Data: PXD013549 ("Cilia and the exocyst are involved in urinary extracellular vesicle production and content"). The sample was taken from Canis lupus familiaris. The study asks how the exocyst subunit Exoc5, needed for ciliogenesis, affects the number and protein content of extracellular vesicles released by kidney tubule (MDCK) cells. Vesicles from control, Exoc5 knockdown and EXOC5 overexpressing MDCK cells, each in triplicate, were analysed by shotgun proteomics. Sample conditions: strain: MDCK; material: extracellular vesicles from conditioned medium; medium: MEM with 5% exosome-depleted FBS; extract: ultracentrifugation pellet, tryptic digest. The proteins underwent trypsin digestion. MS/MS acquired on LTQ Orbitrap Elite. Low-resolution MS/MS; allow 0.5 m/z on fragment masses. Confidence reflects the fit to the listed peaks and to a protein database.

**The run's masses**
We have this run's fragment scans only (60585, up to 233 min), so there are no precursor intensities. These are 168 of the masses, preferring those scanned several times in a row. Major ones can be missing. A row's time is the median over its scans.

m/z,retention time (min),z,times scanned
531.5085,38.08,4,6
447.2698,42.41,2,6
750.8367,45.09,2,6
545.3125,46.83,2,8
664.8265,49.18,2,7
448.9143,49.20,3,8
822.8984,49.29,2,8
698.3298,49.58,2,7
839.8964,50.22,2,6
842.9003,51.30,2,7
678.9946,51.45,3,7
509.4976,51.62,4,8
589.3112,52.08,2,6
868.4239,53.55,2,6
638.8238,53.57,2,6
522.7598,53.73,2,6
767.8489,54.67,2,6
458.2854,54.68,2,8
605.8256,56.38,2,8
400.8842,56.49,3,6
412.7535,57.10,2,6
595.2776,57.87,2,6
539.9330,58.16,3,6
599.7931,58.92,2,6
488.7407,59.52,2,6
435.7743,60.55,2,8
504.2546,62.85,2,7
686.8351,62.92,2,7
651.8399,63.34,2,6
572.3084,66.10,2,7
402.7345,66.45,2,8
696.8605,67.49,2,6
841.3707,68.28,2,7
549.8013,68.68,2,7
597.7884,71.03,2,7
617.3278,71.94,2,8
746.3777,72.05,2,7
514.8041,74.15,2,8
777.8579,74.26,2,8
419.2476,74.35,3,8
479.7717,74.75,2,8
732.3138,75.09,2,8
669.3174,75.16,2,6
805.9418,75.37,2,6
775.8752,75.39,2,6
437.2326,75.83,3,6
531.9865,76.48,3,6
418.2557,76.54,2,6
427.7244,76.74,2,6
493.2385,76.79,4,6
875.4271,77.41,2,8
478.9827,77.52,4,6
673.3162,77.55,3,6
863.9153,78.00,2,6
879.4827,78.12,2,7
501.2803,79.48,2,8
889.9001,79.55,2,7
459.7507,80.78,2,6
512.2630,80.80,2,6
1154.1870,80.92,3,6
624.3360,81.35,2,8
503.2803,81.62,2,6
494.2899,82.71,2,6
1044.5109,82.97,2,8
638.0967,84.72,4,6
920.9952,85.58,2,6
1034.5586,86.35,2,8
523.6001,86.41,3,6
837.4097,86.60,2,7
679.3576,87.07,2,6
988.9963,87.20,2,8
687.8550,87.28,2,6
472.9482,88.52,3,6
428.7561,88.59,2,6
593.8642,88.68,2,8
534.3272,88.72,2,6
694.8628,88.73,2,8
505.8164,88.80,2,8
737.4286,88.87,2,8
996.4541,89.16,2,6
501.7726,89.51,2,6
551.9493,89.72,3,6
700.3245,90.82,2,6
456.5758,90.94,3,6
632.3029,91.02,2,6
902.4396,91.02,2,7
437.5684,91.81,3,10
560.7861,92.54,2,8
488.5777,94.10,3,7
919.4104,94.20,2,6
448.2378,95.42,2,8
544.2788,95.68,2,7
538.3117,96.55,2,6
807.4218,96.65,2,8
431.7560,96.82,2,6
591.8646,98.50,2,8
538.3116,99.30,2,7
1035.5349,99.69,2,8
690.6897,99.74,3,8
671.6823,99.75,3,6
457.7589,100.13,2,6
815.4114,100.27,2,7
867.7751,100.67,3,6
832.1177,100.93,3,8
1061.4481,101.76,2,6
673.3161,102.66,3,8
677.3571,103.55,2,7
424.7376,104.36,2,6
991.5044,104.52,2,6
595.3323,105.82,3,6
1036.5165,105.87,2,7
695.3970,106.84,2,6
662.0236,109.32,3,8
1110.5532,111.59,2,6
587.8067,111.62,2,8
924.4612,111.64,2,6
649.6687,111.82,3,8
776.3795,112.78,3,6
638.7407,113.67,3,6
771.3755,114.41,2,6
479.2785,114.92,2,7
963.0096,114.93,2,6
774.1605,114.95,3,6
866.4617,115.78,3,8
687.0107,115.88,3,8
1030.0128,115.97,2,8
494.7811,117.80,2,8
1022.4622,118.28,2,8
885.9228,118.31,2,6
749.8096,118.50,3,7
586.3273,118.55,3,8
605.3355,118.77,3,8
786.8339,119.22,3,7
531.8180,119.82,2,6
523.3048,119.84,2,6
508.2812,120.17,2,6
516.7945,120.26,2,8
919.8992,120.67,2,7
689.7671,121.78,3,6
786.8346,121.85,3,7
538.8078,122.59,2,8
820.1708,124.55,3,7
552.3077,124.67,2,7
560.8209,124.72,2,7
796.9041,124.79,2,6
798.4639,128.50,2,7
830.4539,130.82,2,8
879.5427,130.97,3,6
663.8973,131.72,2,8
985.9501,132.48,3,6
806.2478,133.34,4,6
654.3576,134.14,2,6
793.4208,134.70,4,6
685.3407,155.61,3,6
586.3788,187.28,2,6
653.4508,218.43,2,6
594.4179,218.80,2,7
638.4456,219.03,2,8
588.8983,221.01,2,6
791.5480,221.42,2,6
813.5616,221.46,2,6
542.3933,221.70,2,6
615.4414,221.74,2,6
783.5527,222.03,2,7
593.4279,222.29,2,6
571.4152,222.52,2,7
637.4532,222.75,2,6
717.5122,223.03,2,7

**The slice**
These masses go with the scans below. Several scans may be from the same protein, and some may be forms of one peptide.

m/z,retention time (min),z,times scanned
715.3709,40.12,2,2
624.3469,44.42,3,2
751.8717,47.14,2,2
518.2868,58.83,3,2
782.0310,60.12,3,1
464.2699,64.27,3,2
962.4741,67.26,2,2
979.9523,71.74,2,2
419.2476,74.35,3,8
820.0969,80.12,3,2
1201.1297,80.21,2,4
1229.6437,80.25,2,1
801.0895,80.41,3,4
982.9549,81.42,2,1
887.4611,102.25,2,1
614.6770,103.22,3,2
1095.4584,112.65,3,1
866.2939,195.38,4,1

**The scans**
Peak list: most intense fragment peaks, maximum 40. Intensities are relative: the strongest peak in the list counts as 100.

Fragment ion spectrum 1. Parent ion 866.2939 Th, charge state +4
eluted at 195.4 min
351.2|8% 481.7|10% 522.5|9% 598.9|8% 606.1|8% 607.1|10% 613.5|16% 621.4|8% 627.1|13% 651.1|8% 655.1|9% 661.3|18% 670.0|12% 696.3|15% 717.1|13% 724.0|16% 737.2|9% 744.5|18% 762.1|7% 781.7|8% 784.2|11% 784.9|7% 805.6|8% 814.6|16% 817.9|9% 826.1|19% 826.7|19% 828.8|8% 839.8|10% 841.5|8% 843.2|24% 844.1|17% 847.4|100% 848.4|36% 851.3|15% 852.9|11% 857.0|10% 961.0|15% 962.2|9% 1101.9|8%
Marked peaks: nothing assigned
Possible sequences: no confident match

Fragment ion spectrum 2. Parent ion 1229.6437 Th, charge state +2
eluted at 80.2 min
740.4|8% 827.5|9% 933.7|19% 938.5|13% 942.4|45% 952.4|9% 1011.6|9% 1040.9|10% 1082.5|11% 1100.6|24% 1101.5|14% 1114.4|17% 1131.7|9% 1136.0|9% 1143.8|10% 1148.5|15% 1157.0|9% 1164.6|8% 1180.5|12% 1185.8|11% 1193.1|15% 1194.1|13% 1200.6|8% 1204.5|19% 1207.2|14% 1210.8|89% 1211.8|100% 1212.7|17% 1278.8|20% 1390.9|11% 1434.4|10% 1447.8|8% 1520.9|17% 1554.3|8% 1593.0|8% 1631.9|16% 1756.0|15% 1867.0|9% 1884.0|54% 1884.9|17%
Marked peaks: nothing assigned
Possible sequences: unassigned

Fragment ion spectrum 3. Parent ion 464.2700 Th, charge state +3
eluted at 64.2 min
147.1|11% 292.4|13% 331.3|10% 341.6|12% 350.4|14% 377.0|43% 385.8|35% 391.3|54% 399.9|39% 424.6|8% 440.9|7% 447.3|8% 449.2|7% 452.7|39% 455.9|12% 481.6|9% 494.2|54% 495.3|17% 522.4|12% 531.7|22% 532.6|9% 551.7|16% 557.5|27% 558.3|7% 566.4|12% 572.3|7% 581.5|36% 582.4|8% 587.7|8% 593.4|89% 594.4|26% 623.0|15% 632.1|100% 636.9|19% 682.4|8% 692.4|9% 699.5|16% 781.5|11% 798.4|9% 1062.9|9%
Marked peaks:
147.1 → y1 +K
494.2 → y4 +FAE
593.4 → y5 +V
692.4 → y6 +V
424.6 → y7++ +R
481.6 → y8++ +L
699.5 → b5
350.4 → b5++
798.4 → b6 +V
399.9 → b6++
449.2 → b7++ +V
623.0 → b10++ +FAE
682.4 → b5-NH3
781.5 → b6-NH3
341.6 → b5-H2O++ or b5-NH3++
495.3 → y4 13C
594.4 → y5 13C
Possible sequences:
1. WSRLRVVFAEK - 99%
Source protein: Maestro heat like repeat family member 7 (LOC102152171, A0A8C0S0K5)

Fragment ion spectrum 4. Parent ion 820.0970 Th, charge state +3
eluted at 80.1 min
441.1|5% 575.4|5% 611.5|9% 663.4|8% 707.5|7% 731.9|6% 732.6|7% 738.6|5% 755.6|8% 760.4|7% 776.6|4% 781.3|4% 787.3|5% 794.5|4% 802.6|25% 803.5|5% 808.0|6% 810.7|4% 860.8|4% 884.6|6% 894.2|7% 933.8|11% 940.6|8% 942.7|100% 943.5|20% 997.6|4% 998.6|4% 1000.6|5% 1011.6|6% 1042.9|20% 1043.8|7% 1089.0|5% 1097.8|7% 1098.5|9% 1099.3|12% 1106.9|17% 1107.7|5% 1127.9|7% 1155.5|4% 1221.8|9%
Marked peaks:
940.6 → y8
1011.6 → y9 +A
1221.8 → y11 +PL
611.5 → y11++
894.2 → y15++
942.7 → y16++ +P
1042.9 → y18++ +SL
1106.9 → y19++ +Q
575.4 → b5
933.8 → y16-H2O++
Possible sequences:
1. VFQSLPH[Carbamidomethyl]ENKPLALSSYQTNK - 40%
2. VFQSLPHENK[Carbamidomethyl]PLALSSYQTNK - 15%
3. VFQSLPHE[Carbamidomethyl]NKPLALSSYQTNK - 15%
Source protein: Cystatin B (CSTB, A0A8C0PP51), if the peptide is right

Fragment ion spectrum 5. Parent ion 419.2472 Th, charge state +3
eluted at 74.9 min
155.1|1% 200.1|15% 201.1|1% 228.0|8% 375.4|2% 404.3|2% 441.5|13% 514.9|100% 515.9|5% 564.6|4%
Marked peaks:
514.9 → y9++
564.6 → y10++ +V
200.1 → a2
Possible sequences:
1. KVDEAEIKPVK - 60%
Source protein: Centrosomal protein 290 (CEP290, A0A8I3P268), if the peptide is right

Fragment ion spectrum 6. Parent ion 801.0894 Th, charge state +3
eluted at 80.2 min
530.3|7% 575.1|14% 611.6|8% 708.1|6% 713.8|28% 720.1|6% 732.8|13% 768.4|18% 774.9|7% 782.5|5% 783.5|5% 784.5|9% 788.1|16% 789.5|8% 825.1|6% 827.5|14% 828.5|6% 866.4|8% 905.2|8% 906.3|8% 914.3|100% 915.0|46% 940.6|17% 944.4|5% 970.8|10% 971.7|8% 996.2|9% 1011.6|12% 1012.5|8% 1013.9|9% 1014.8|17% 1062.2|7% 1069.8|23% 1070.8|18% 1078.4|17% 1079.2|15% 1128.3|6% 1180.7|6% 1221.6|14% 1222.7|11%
Marked peaks:
827.5 → y7
940.6 → y8 +L
1011.6 → y9 +A
611.6 → y11++ +PL
732.8 → y13++ +NK
914.3 → y16++ +PHE
970.8 → y17++ +L
1078.4 → y19++ +QS
768.4 → y20+++ +F
1180.7 → b10
1128.3 → b20++
905.2 → y16-H2O++
1062.2 → b19-H2O++
788.1 → b14++ or y14-H2O++
828.5 → y7 13C
1012.5 → y9 13C
Possible sequences:
1. VFQSLPHENKPLALSSYQTNK - 99%
Source protein: Cystatin B (CSTB, A0A8C0PP51)

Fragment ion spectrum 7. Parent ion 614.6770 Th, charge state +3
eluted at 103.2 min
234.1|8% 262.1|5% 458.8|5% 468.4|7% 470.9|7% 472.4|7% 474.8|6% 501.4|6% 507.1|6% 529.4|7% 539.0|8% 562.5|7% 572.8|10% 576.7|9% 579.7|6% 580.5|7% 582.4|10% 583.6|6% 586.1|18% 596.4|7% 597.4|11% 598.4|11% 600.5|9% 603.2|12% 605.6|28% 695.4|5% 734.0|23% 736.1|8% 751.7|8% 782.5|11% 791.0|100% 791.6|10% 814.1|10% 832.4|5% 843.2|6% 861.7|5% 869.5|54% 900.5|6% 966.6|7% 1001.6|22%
Marked peaks:
600.5 → y5
470.9 → y8++ +VQL
734.0 → y13++
791.0 → y14++ +N
576.7 → y15+++ +F
262.1 → b2 +NF
605.6 → b5 +NND
1001.6 → b9
501.4 → b9++
582.4 → y5-H2O
234.1 → a2
Possible sequences:
1. NFNNDIALVQLKEPVK - 99%
Source protein: Complement C1s subcomponent (C1S, A0A8I3PUL5)

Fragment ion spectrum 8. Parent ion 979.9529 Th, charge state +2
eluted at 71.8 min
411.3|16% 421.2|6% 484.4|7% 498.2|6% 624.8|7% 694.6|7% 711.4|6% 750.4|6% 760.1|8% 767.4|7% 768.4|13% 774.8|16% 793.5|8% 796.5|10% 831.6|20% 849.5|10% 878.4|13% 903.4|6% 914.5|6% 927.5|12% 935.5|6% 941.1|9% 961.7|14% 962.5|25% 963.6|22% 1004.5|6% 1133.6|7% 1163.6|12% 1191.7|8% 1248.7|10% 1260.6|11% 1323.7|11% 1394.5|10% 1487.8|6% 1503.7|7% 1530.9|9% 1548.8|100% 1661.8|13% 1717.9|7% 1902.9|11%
Marked peaks:
796.5 → y7
1394.5 → y13
1548.8 → y15 +PG
774.8 → y15++
1661.8 → y16 +L
831.6 → y16++
411.3 → b3 +C[Carbamidomethyl]HL
767.4 → b7
935.5 → b9 +AP
1163.6 → b11 +LD
1323.7 → b12 +C[Carbamidomethyl]
1530.9 → y15-H2O
750.4 → b7-NH3
Possible sequences:
1. C[Carbamidomethyl]HLPGSDAPLDC[Carbamidomethyl]STLTSK - 90%
Source protein: Tumor-associated calcium signal transducer 2 (TACSTD2, A0A8I3MTE4)

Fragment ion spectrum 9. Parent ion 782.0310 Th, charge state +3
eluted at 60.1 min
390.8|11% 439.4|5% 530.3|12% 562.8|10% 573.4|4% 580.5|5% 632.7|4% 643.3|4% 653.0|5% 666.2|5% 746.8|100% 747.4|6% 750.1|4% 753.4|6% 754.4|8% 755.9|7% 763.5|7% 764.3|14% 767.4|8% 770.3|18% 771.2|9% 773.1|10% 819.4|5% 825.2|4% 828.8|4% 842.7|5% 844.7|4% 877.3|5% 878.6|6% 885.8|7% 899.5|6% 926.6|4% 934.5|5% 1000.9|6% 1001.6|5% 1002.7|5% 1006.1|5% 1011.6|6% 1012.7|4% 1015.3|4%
Marked peaks:
530.3 → y5
643.3 → y6 +I
390.8 → y7++ +H
562.8 → y10++ +C[Carbamidomethyl]SP
764.3 → y14++
Possible sequences:
1. [Carbamidomethyl]-QMEKDETVSDC[Carbamidomethyl]SPHIANIGR - 30%
Source protein: F-actin-capping protein subunit beta (A0A8C0RUE3), if the peptide is right

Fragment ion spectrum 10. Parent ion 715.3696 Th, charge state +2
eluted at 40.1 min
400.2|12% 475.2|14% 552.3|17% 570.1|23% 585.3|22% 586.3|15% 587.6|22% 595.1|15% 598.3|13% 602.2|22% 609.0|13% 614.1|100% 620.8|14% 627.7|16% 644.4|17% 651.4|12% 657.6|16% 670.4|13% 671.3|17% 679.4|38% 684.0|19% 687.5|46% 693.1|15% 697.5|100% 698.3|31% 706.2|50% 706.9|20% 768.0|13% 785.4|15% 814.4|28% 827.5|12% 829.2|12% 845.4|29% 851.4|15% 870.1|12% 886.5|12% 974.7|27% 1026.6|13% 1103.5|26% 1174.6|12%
Marked peaks:
475.2 → y4
845.4 → y7 +KNQ
974.7 → y8 +E
1103.5 → y9 +E
552.3 → y9++
1174.6 → y10 +A
644.4 → y11++ +L
585.3 → b6
827.5 → b8 +KN
1026.6 → b10 +QA
706.2 → parent-H2O++
Possible sequences:
1. AALAEEKNQAQEK - 99%
Source protein: Periplakin (PPL, A0A8I3P0I4)

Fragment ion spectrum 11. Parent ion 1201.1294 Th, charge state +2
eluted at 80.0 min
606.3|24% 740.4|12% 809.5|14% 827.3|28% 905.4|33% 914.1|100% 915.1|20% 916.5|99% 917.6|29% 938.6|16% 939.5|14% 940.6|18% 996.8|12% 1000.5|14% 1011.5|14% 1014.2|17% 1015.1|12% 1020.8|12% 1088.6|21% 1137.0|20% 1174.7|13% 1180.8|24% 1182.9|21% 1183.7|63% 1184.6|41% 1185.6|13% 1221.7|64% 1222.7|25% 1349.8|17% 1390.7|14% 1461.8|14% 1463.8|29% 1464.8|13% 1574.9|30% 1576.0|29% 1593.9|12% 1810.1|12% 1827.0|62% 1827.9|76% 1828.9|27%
Same neutral mass as scan 6, in a different charge state and at about the same time. Recurring here: scan 6's y7, y8, y9 and y16++.
Marked peaks:
740.4 → y6
827.3 → y7 +S
940.6 → y8 +L
1011.5 → y9 +A
1221.7 → y11 +PL
1349.8 → y12 +K
1463.8 → y13 +N
1827.0 → y16 +PHE
914.1 → y16++
1014.2 → y18++ +SL
809.5 → b7
938.6 → b8 +E
1390.7 → b12
1461.8 → b13 +A
1574.9 → b14 +L
1020.8 → b18++
1222.7 → y11 13C
1464.8 → y13 13C
1576.0 → b14 13C
1827.9 → y16 13C
Possible sequences:
1. VFQSLPHENKPLALSSYQTNK - 99%
Source protein: Cystatin B (CSTB, A0A8C0PP51)

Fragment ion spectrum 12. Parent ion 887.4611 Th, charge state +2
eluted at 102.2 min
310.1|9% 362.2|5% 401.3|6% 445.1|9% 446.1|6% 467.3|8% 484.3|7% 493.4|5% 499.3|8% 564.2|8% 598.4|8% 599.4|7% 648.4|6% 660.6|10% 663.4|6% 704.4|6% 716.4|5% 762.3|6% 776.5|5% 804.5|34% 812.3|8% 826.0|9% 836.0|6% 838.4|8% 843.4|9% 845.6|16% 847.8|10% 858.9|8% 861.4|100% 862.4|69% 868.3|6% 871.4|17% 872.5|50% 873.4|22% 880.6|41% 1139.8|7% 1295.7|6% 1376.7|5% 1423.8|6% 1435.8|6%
Marked peaks: nothing assigned
Possible sequences: none found

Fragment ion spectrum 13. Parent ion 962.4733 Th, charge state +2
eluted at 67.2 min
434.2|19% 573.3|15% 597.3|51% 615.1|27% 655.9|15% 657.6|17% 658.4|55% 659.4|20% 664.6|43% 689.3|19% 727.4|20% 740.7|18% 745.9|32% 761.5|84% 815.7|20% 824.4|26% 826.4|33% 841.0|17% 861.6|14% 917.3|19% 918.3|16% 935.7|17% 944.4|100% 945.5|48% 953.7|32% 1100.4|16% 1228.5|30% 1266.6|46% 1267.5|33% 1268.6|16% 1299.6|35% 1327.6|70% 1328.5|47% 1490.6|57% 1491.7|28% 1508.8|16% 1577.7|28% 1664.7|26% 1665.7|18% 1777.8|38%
Marked peaks:
434.2 → y4
597.3 → y5 +Y
824.4 → y7 +QV
1266.6 → y11
761.5 → y13++ +VR
826.4 → y14++ +E
658.4 → b5
1100.4 → b9
1228.5 → b10 +Q
1327.6 → b11 +V
664.6 → b11++
1490.6 → b12 +Y
745.9 → b12++
1577.7 → b13 +S
1664.7 → b14 +S
1777.8 → b15 +L
727.4 → a6
953.7 → parent-H2O++
659.4 → b5 13C
1267.5 → y11 13C
1328.5 → b11 13C
1491.7 → b12 13C
1665.7 → b14 13C
Possible sequences:
1. IC[Carbamidomethyl]EVRPC[Carbamidomethyl]GQQVYSSLK - 99%
Source protein: CCN family member 1 (CCN1, A0A8C0NHR9)

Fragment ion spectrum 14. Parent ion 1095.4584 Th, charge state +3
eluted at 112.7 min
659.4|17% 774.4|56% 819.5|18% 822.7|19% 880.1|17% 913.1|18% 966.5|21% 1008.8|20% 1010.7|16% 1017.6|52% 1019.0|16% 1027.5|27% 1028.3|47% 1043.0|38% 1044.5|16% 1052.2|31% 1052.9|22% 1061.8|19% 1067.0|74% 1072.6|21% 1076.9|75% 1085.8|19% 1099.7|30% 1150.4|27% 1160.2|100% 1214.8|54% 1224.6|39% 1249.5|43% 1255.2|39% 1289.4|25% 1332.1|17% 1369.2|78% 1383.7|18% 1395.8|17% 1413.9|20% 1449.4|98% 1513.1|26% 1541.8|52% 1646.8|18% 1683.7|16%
Marked peaks:
659.4 → y7
774.4 → y8 +D
1099.7 → y11 +PLD
1214.8 → y12 +D
1413.9 → y14 +AK
822.7 → y16++ +DD
880.1 → y17++ +D
1017.6 → y19++ +C[Carbamidomethyl]D
1067.0 → y20++ +V
1160.2 → y21++ +W
1224.6 → y22++ +E
1289.4 → y23++ +E
1369.2 → y24++ +C[Carbamidomethyl]
913.1 → y24+++
1449.4 → y25++ +C[Carbamidomethyl]
966.5 → y25+++
1513.1 → y26++ +Q
1541.8 → y27++ +G
1028.3 → y27+++
1061.8 → y28+++ +T
1150.4 → b9
1249.5 → b10 +V
1255.2 → b21++
1332.1 → b23-H2O++
Possible sequences:
1. VTGQC[Carbamidomethyl]C[Carbamidomethyl]EEWVC[Carbamidomethyl]DDDDAKDPLDDGDGLLGK as its M+2 isotope - 99%
Source protein: CCN family member 1 (CCN1, A0A8C0NHR9)

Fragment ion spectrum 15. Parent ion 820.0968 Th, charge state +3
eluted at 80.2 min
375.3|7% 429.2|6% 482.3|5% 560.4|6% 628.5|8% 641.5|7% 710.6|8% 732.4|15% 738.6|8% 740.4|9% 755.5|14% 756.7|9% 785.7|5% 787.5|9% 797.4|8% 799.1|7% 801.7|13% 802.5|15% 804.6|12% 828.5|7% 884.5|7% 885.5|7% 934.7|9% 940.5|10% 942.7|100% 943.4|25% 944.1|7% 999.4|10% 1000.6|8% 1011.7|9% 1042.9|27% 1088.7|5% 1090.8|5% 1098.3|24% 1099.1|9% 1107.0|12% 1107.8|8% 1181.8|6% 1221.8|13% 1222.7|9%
Marked peaks:
740.4 → y6
940.5 → y8 +LS
1011.7 → y9 +A
1221.8 → y11 +PL
732.4 → y13++ +NK
942.7 → y16++ +PH[Carbamidomethyl]E
999.4 → y17++ +L
1042.9 → y18++ +S
1107.0 → y19++ +Q
787.5 → y20+++ +F
375.3 → b3 +VFQ
1090.8 → b19-H2O++
1222.7 → y11 13C
Possible sequences:
1. VFQSLPH[Carbamidomethyl]ENKPLALSSYQTNK - 25%
2. VFQSLPHE[Carbamidomethyl]NKPLALSSYQTNK - 10%
3. VFQSLPHENK[Carbamidomethyl]PLALSSYQTNK - 5%
Source protein: Cystatin B (CSTB, A0A8C0PP51), if the peptide is right

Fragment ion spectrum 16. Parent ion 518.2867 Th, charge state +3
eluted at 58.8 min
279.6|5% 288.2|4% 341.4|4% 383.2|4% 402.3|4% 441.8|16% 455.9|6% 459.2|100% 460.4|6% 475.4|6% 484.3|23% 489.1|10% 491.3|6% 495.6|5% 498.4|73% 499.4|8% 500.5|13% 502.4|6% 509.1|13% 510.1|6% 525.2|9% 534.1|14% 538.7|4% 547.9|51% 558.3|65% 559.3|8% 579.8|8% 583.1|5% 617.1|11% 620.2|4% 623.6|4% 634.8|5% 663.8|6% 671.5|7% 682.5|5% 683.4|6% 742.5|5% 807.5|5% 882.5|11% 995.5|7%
Marked peaks:
682.5 → y6
882.5 → y8 +AE
441.8 → y8++
491.3 → y9++ +V
671.5 → b7
742.5 → b8 +A
498.4 → b5-NH3
499.4 → b5-NH3 13C
Possible sequences:
1. VKDATGVAETHAVVR - 65%
Source protein: Outer dynein arm docking complex subunit 3 (ODAD3, A0A8C0SSQ4), if the peptide is right

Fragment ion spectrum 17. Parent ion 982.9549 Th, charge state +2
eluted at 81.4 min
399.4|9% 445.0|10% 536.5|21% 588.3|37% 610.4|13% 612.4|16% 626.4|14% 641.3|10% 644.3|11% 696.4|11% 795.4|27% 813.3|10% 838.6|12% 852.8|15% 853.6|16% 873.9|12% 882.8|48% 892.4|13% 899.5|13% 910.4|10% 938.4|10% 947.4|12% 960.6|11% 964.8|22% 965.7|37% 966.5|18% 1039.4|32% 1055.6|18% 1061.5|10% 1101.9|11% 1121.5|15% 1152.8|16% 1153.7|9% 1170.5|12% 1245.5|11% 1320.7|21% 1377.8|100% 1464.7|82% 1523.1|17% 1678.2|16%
Marked peaks:
910.4 → y8
1039.4 → y9 +E
1377.8 → y12 +PQL
1464.7 → y13 +S
882.8 → y15++ +HY
588.3 → b5
813.3 → b7 +PQ
1055.6 → b9 +LE
1170.5 → b10 +D
892.4 → y8-H2O
873.9 → y15-H2O++
795.4 → y7 or b7-H2O
Possible sequences:
1. SIHYSPQLEDAGSEEFR - 99%
Source protein: Basement membrane-specific heparan sulfate proteoglycan core protein (HSPG2, A0A8C0M575)

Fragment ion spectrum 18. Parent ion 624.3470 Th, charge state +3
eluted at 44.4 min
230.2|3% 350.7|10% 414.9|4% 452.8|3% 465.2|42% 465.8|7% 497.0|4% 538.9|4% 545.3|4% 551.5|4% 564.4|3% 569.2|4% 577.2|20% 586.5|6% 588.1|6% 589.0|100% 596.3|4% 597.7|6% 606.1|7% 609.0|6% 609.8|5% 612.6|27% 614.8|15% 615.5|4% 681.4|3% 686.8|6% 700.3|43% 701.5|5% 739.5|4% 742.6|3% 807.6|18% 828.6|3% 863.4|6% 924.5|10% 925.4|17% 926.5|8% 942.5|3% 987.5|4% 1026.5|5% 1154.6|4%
Marked peaks:
700.3 → y6
350.7 → y6++
828.6 → y7 +K
465.2 → y8++ +T
686.8 → y12++
807.6 → y14++ +IQ
942.5 → b8
569.2 → b5-NH3
681.4 → b6-H2O
924.5 → b8-H2O
925.4 → b8-NH3
577.2 → b10-H2O++
739.5 → b13-H2O++
701.5 → y6 13C
926.5 → b8-NH3 13C
Possible sequences:
1. QEIQSLKDTKPQVQTK - 90%
Source protein: Periplakin (PPL, A0A8I3P0I4)

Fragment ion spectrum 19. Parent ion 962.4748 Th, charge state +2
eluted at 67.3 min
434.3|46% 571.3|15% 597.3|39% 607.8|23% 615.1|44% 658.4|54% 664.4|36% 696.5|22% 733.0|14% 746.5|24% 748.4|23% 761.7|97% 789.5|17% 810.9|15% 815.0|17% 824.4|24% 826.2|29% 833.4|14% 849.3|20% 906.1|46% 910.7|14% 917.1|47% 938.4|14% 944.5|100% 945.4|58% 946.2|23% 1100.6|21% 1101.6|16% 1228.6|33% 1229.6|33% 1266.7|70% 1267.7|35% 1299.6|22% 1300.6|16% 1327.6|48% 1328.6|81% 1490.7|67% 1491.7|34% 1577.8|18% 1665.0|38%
Same precursor as scan 13 and at about the same time. The peaks in common include that scan's b12, b13, y4, y5, y7, y11, y13++ and y14++.
Marked peaks:
434.3 → y4
597.3 → y5 +Y
696.5 → y6 +V
824.4 → y7 +Q
1266.7 → y11
761.7 → y13++ +VR
826.2 → y14++ +E
906.1 → y15++ +C[Carbamidomethyl]
658.4 → b5
1100.6 → b9
1228.6 → b10 +Q
615.1 → b10++
1327.6 → b11 +V
664.4 → b11++
1490.7 → b12 +Y
1577.8 → b13 +S
789.5 → b13++
1299.6 → a11
1101.6 → b9 13C
1267.7 → y11 13C
1491.7 → b12 13C
Possible sequences:
1. IC[Carbamidomethyl]EVRPC[Carbamidomethyl]GQQVYSSLK - 99%
Source protein: CCN family member 1 (CCN1, A0A8C0NHR9)

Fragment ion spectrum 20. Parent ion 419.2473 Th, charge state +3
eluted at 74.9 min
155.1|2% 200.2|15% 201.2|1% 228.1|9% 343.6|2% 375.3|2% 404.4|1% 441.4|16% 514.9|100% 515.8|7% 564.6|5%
Marked peaks:
514.9 → y9++
564.6 → y10++ +V
Possible sequences:
1. KVDEAEIKPVK - 90%
Source protein: Centrosomal protein 290 (CEP290, A0A8I3P268)

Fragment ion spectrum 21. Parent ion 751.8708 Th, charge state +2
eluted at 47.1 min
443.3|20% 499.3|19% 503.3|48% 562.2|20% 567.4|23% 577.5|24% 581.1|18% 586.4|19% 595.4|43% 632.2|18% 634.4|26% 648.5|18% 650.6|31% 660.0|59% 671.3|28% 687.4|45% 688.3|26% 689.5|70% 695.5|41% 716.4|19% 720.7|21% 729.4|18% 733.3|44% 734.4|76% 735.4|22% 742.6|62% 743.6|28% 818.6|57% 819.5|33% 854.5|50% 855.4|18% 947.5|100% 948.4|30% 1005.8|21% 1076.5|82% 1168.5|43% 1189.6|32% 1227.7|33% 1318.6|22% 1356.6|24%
Marked peaks:
503.3 → y4
689.5 → y6 +GE
818.6 → y7 +E
947.5 → y8 +E
1076.5 → y9 +E
1189.6 → y10 +L
595.4 → y10++
1318.6 → y11 +E
660.0 → y11++
695.5 → y12++ +A
1227.7 → b11
1356.6 → b12 +E
671.3 → y6-H2O
586.4 → y10-H2O++
742.6 → parent-H2O++
819.5 → y7 13C
948.4 → y8 13C
Possible sequences:
1. LAELEEEGEAREK - 99%
Source protein: Periplakin (PPL, A0A8I3P0I4)

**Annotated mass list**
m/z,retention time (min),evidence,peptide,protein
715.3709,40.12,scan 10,AALAEEKNQAQEK,PPL
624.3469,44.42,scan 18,QEIQSLKDTKPQVQTK,PPL
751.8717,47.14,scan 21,LAELEEEGEAREK,PPL
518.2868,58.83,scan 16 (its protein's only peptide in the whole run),VKDATGVAETHAVVR (uncertain),"ODAD3, if the peptide is right (rests on one peptide)"
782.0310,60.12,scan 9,[Carbamidomethyl]-QMEKDETVSDC[Carbamidomethyl]SPHIANIGR (only a guess),"F-actin-capping protein subunit beta (A0A8C0RUE3), if the peptide is right"
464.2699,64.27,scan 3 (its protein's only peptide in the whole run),WSRLRVVFAEK,Maestro heat like repeat family member 7 (A0A8C0S0K5) (rests on one peptide)
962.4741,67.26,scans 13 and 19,IC[Carbamidomethyl]EVRPC[Carbamidomethyl]GQQVYSSLK,CCN1
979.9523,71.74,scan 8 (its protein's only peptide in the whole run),C[Carbamidomethyl]HLPGSDAPLDC[Carbamidomethyl]STLTSK,TACSTD2 (rests on one peptide)
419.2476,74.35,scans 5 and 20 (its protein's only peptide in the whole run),KVDEAEIKPVK,CEP290 (rests on one peptide)
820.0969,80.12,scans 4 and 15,VFQSLPH[Carbamidomethyl]ENKPLALSSYQTNK (only a guess),"CSTB, if the peptide is right"
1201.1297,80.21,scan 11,VFQSLPHENKPLALSSYQTNK,CSTB
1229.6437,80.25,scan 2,unlabelled,-
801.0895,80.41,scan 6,VFQSLPHENKPLALSSYQTNK,CSTB
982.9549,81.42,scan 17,SIHYSPQLEDAGSEEFR,HSPG2
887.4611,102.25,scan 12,unlabelled,-
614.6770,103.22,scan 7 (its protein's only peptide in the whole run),NFNNDIALVQLKEPVK,C1S (rests on one peptide)
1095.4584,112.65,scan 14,VTGQC[Carbamidomethyl]C[Carbamidomethyl]EEWVC[Carbamidomethyl]DDDDAKDPLDDGDGLLGK as its M+2 isotope,CCN1
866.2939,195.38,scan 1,unlabelled,-

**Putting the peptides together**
- Scans 10, 18 and 21: 3 peptides of Periplakin (PPL, A0A8I3P0I4). These scans cover residues 1047-1059, 1282-1297 and 1435-1447 of its 1763 residues.
- Scans 13, 14 and 19: 2 peptides of CCN family member 1 (CCN1, A0A8C0NHR9). These scans cover residues 153-181 and 266-281 of its 413 residues.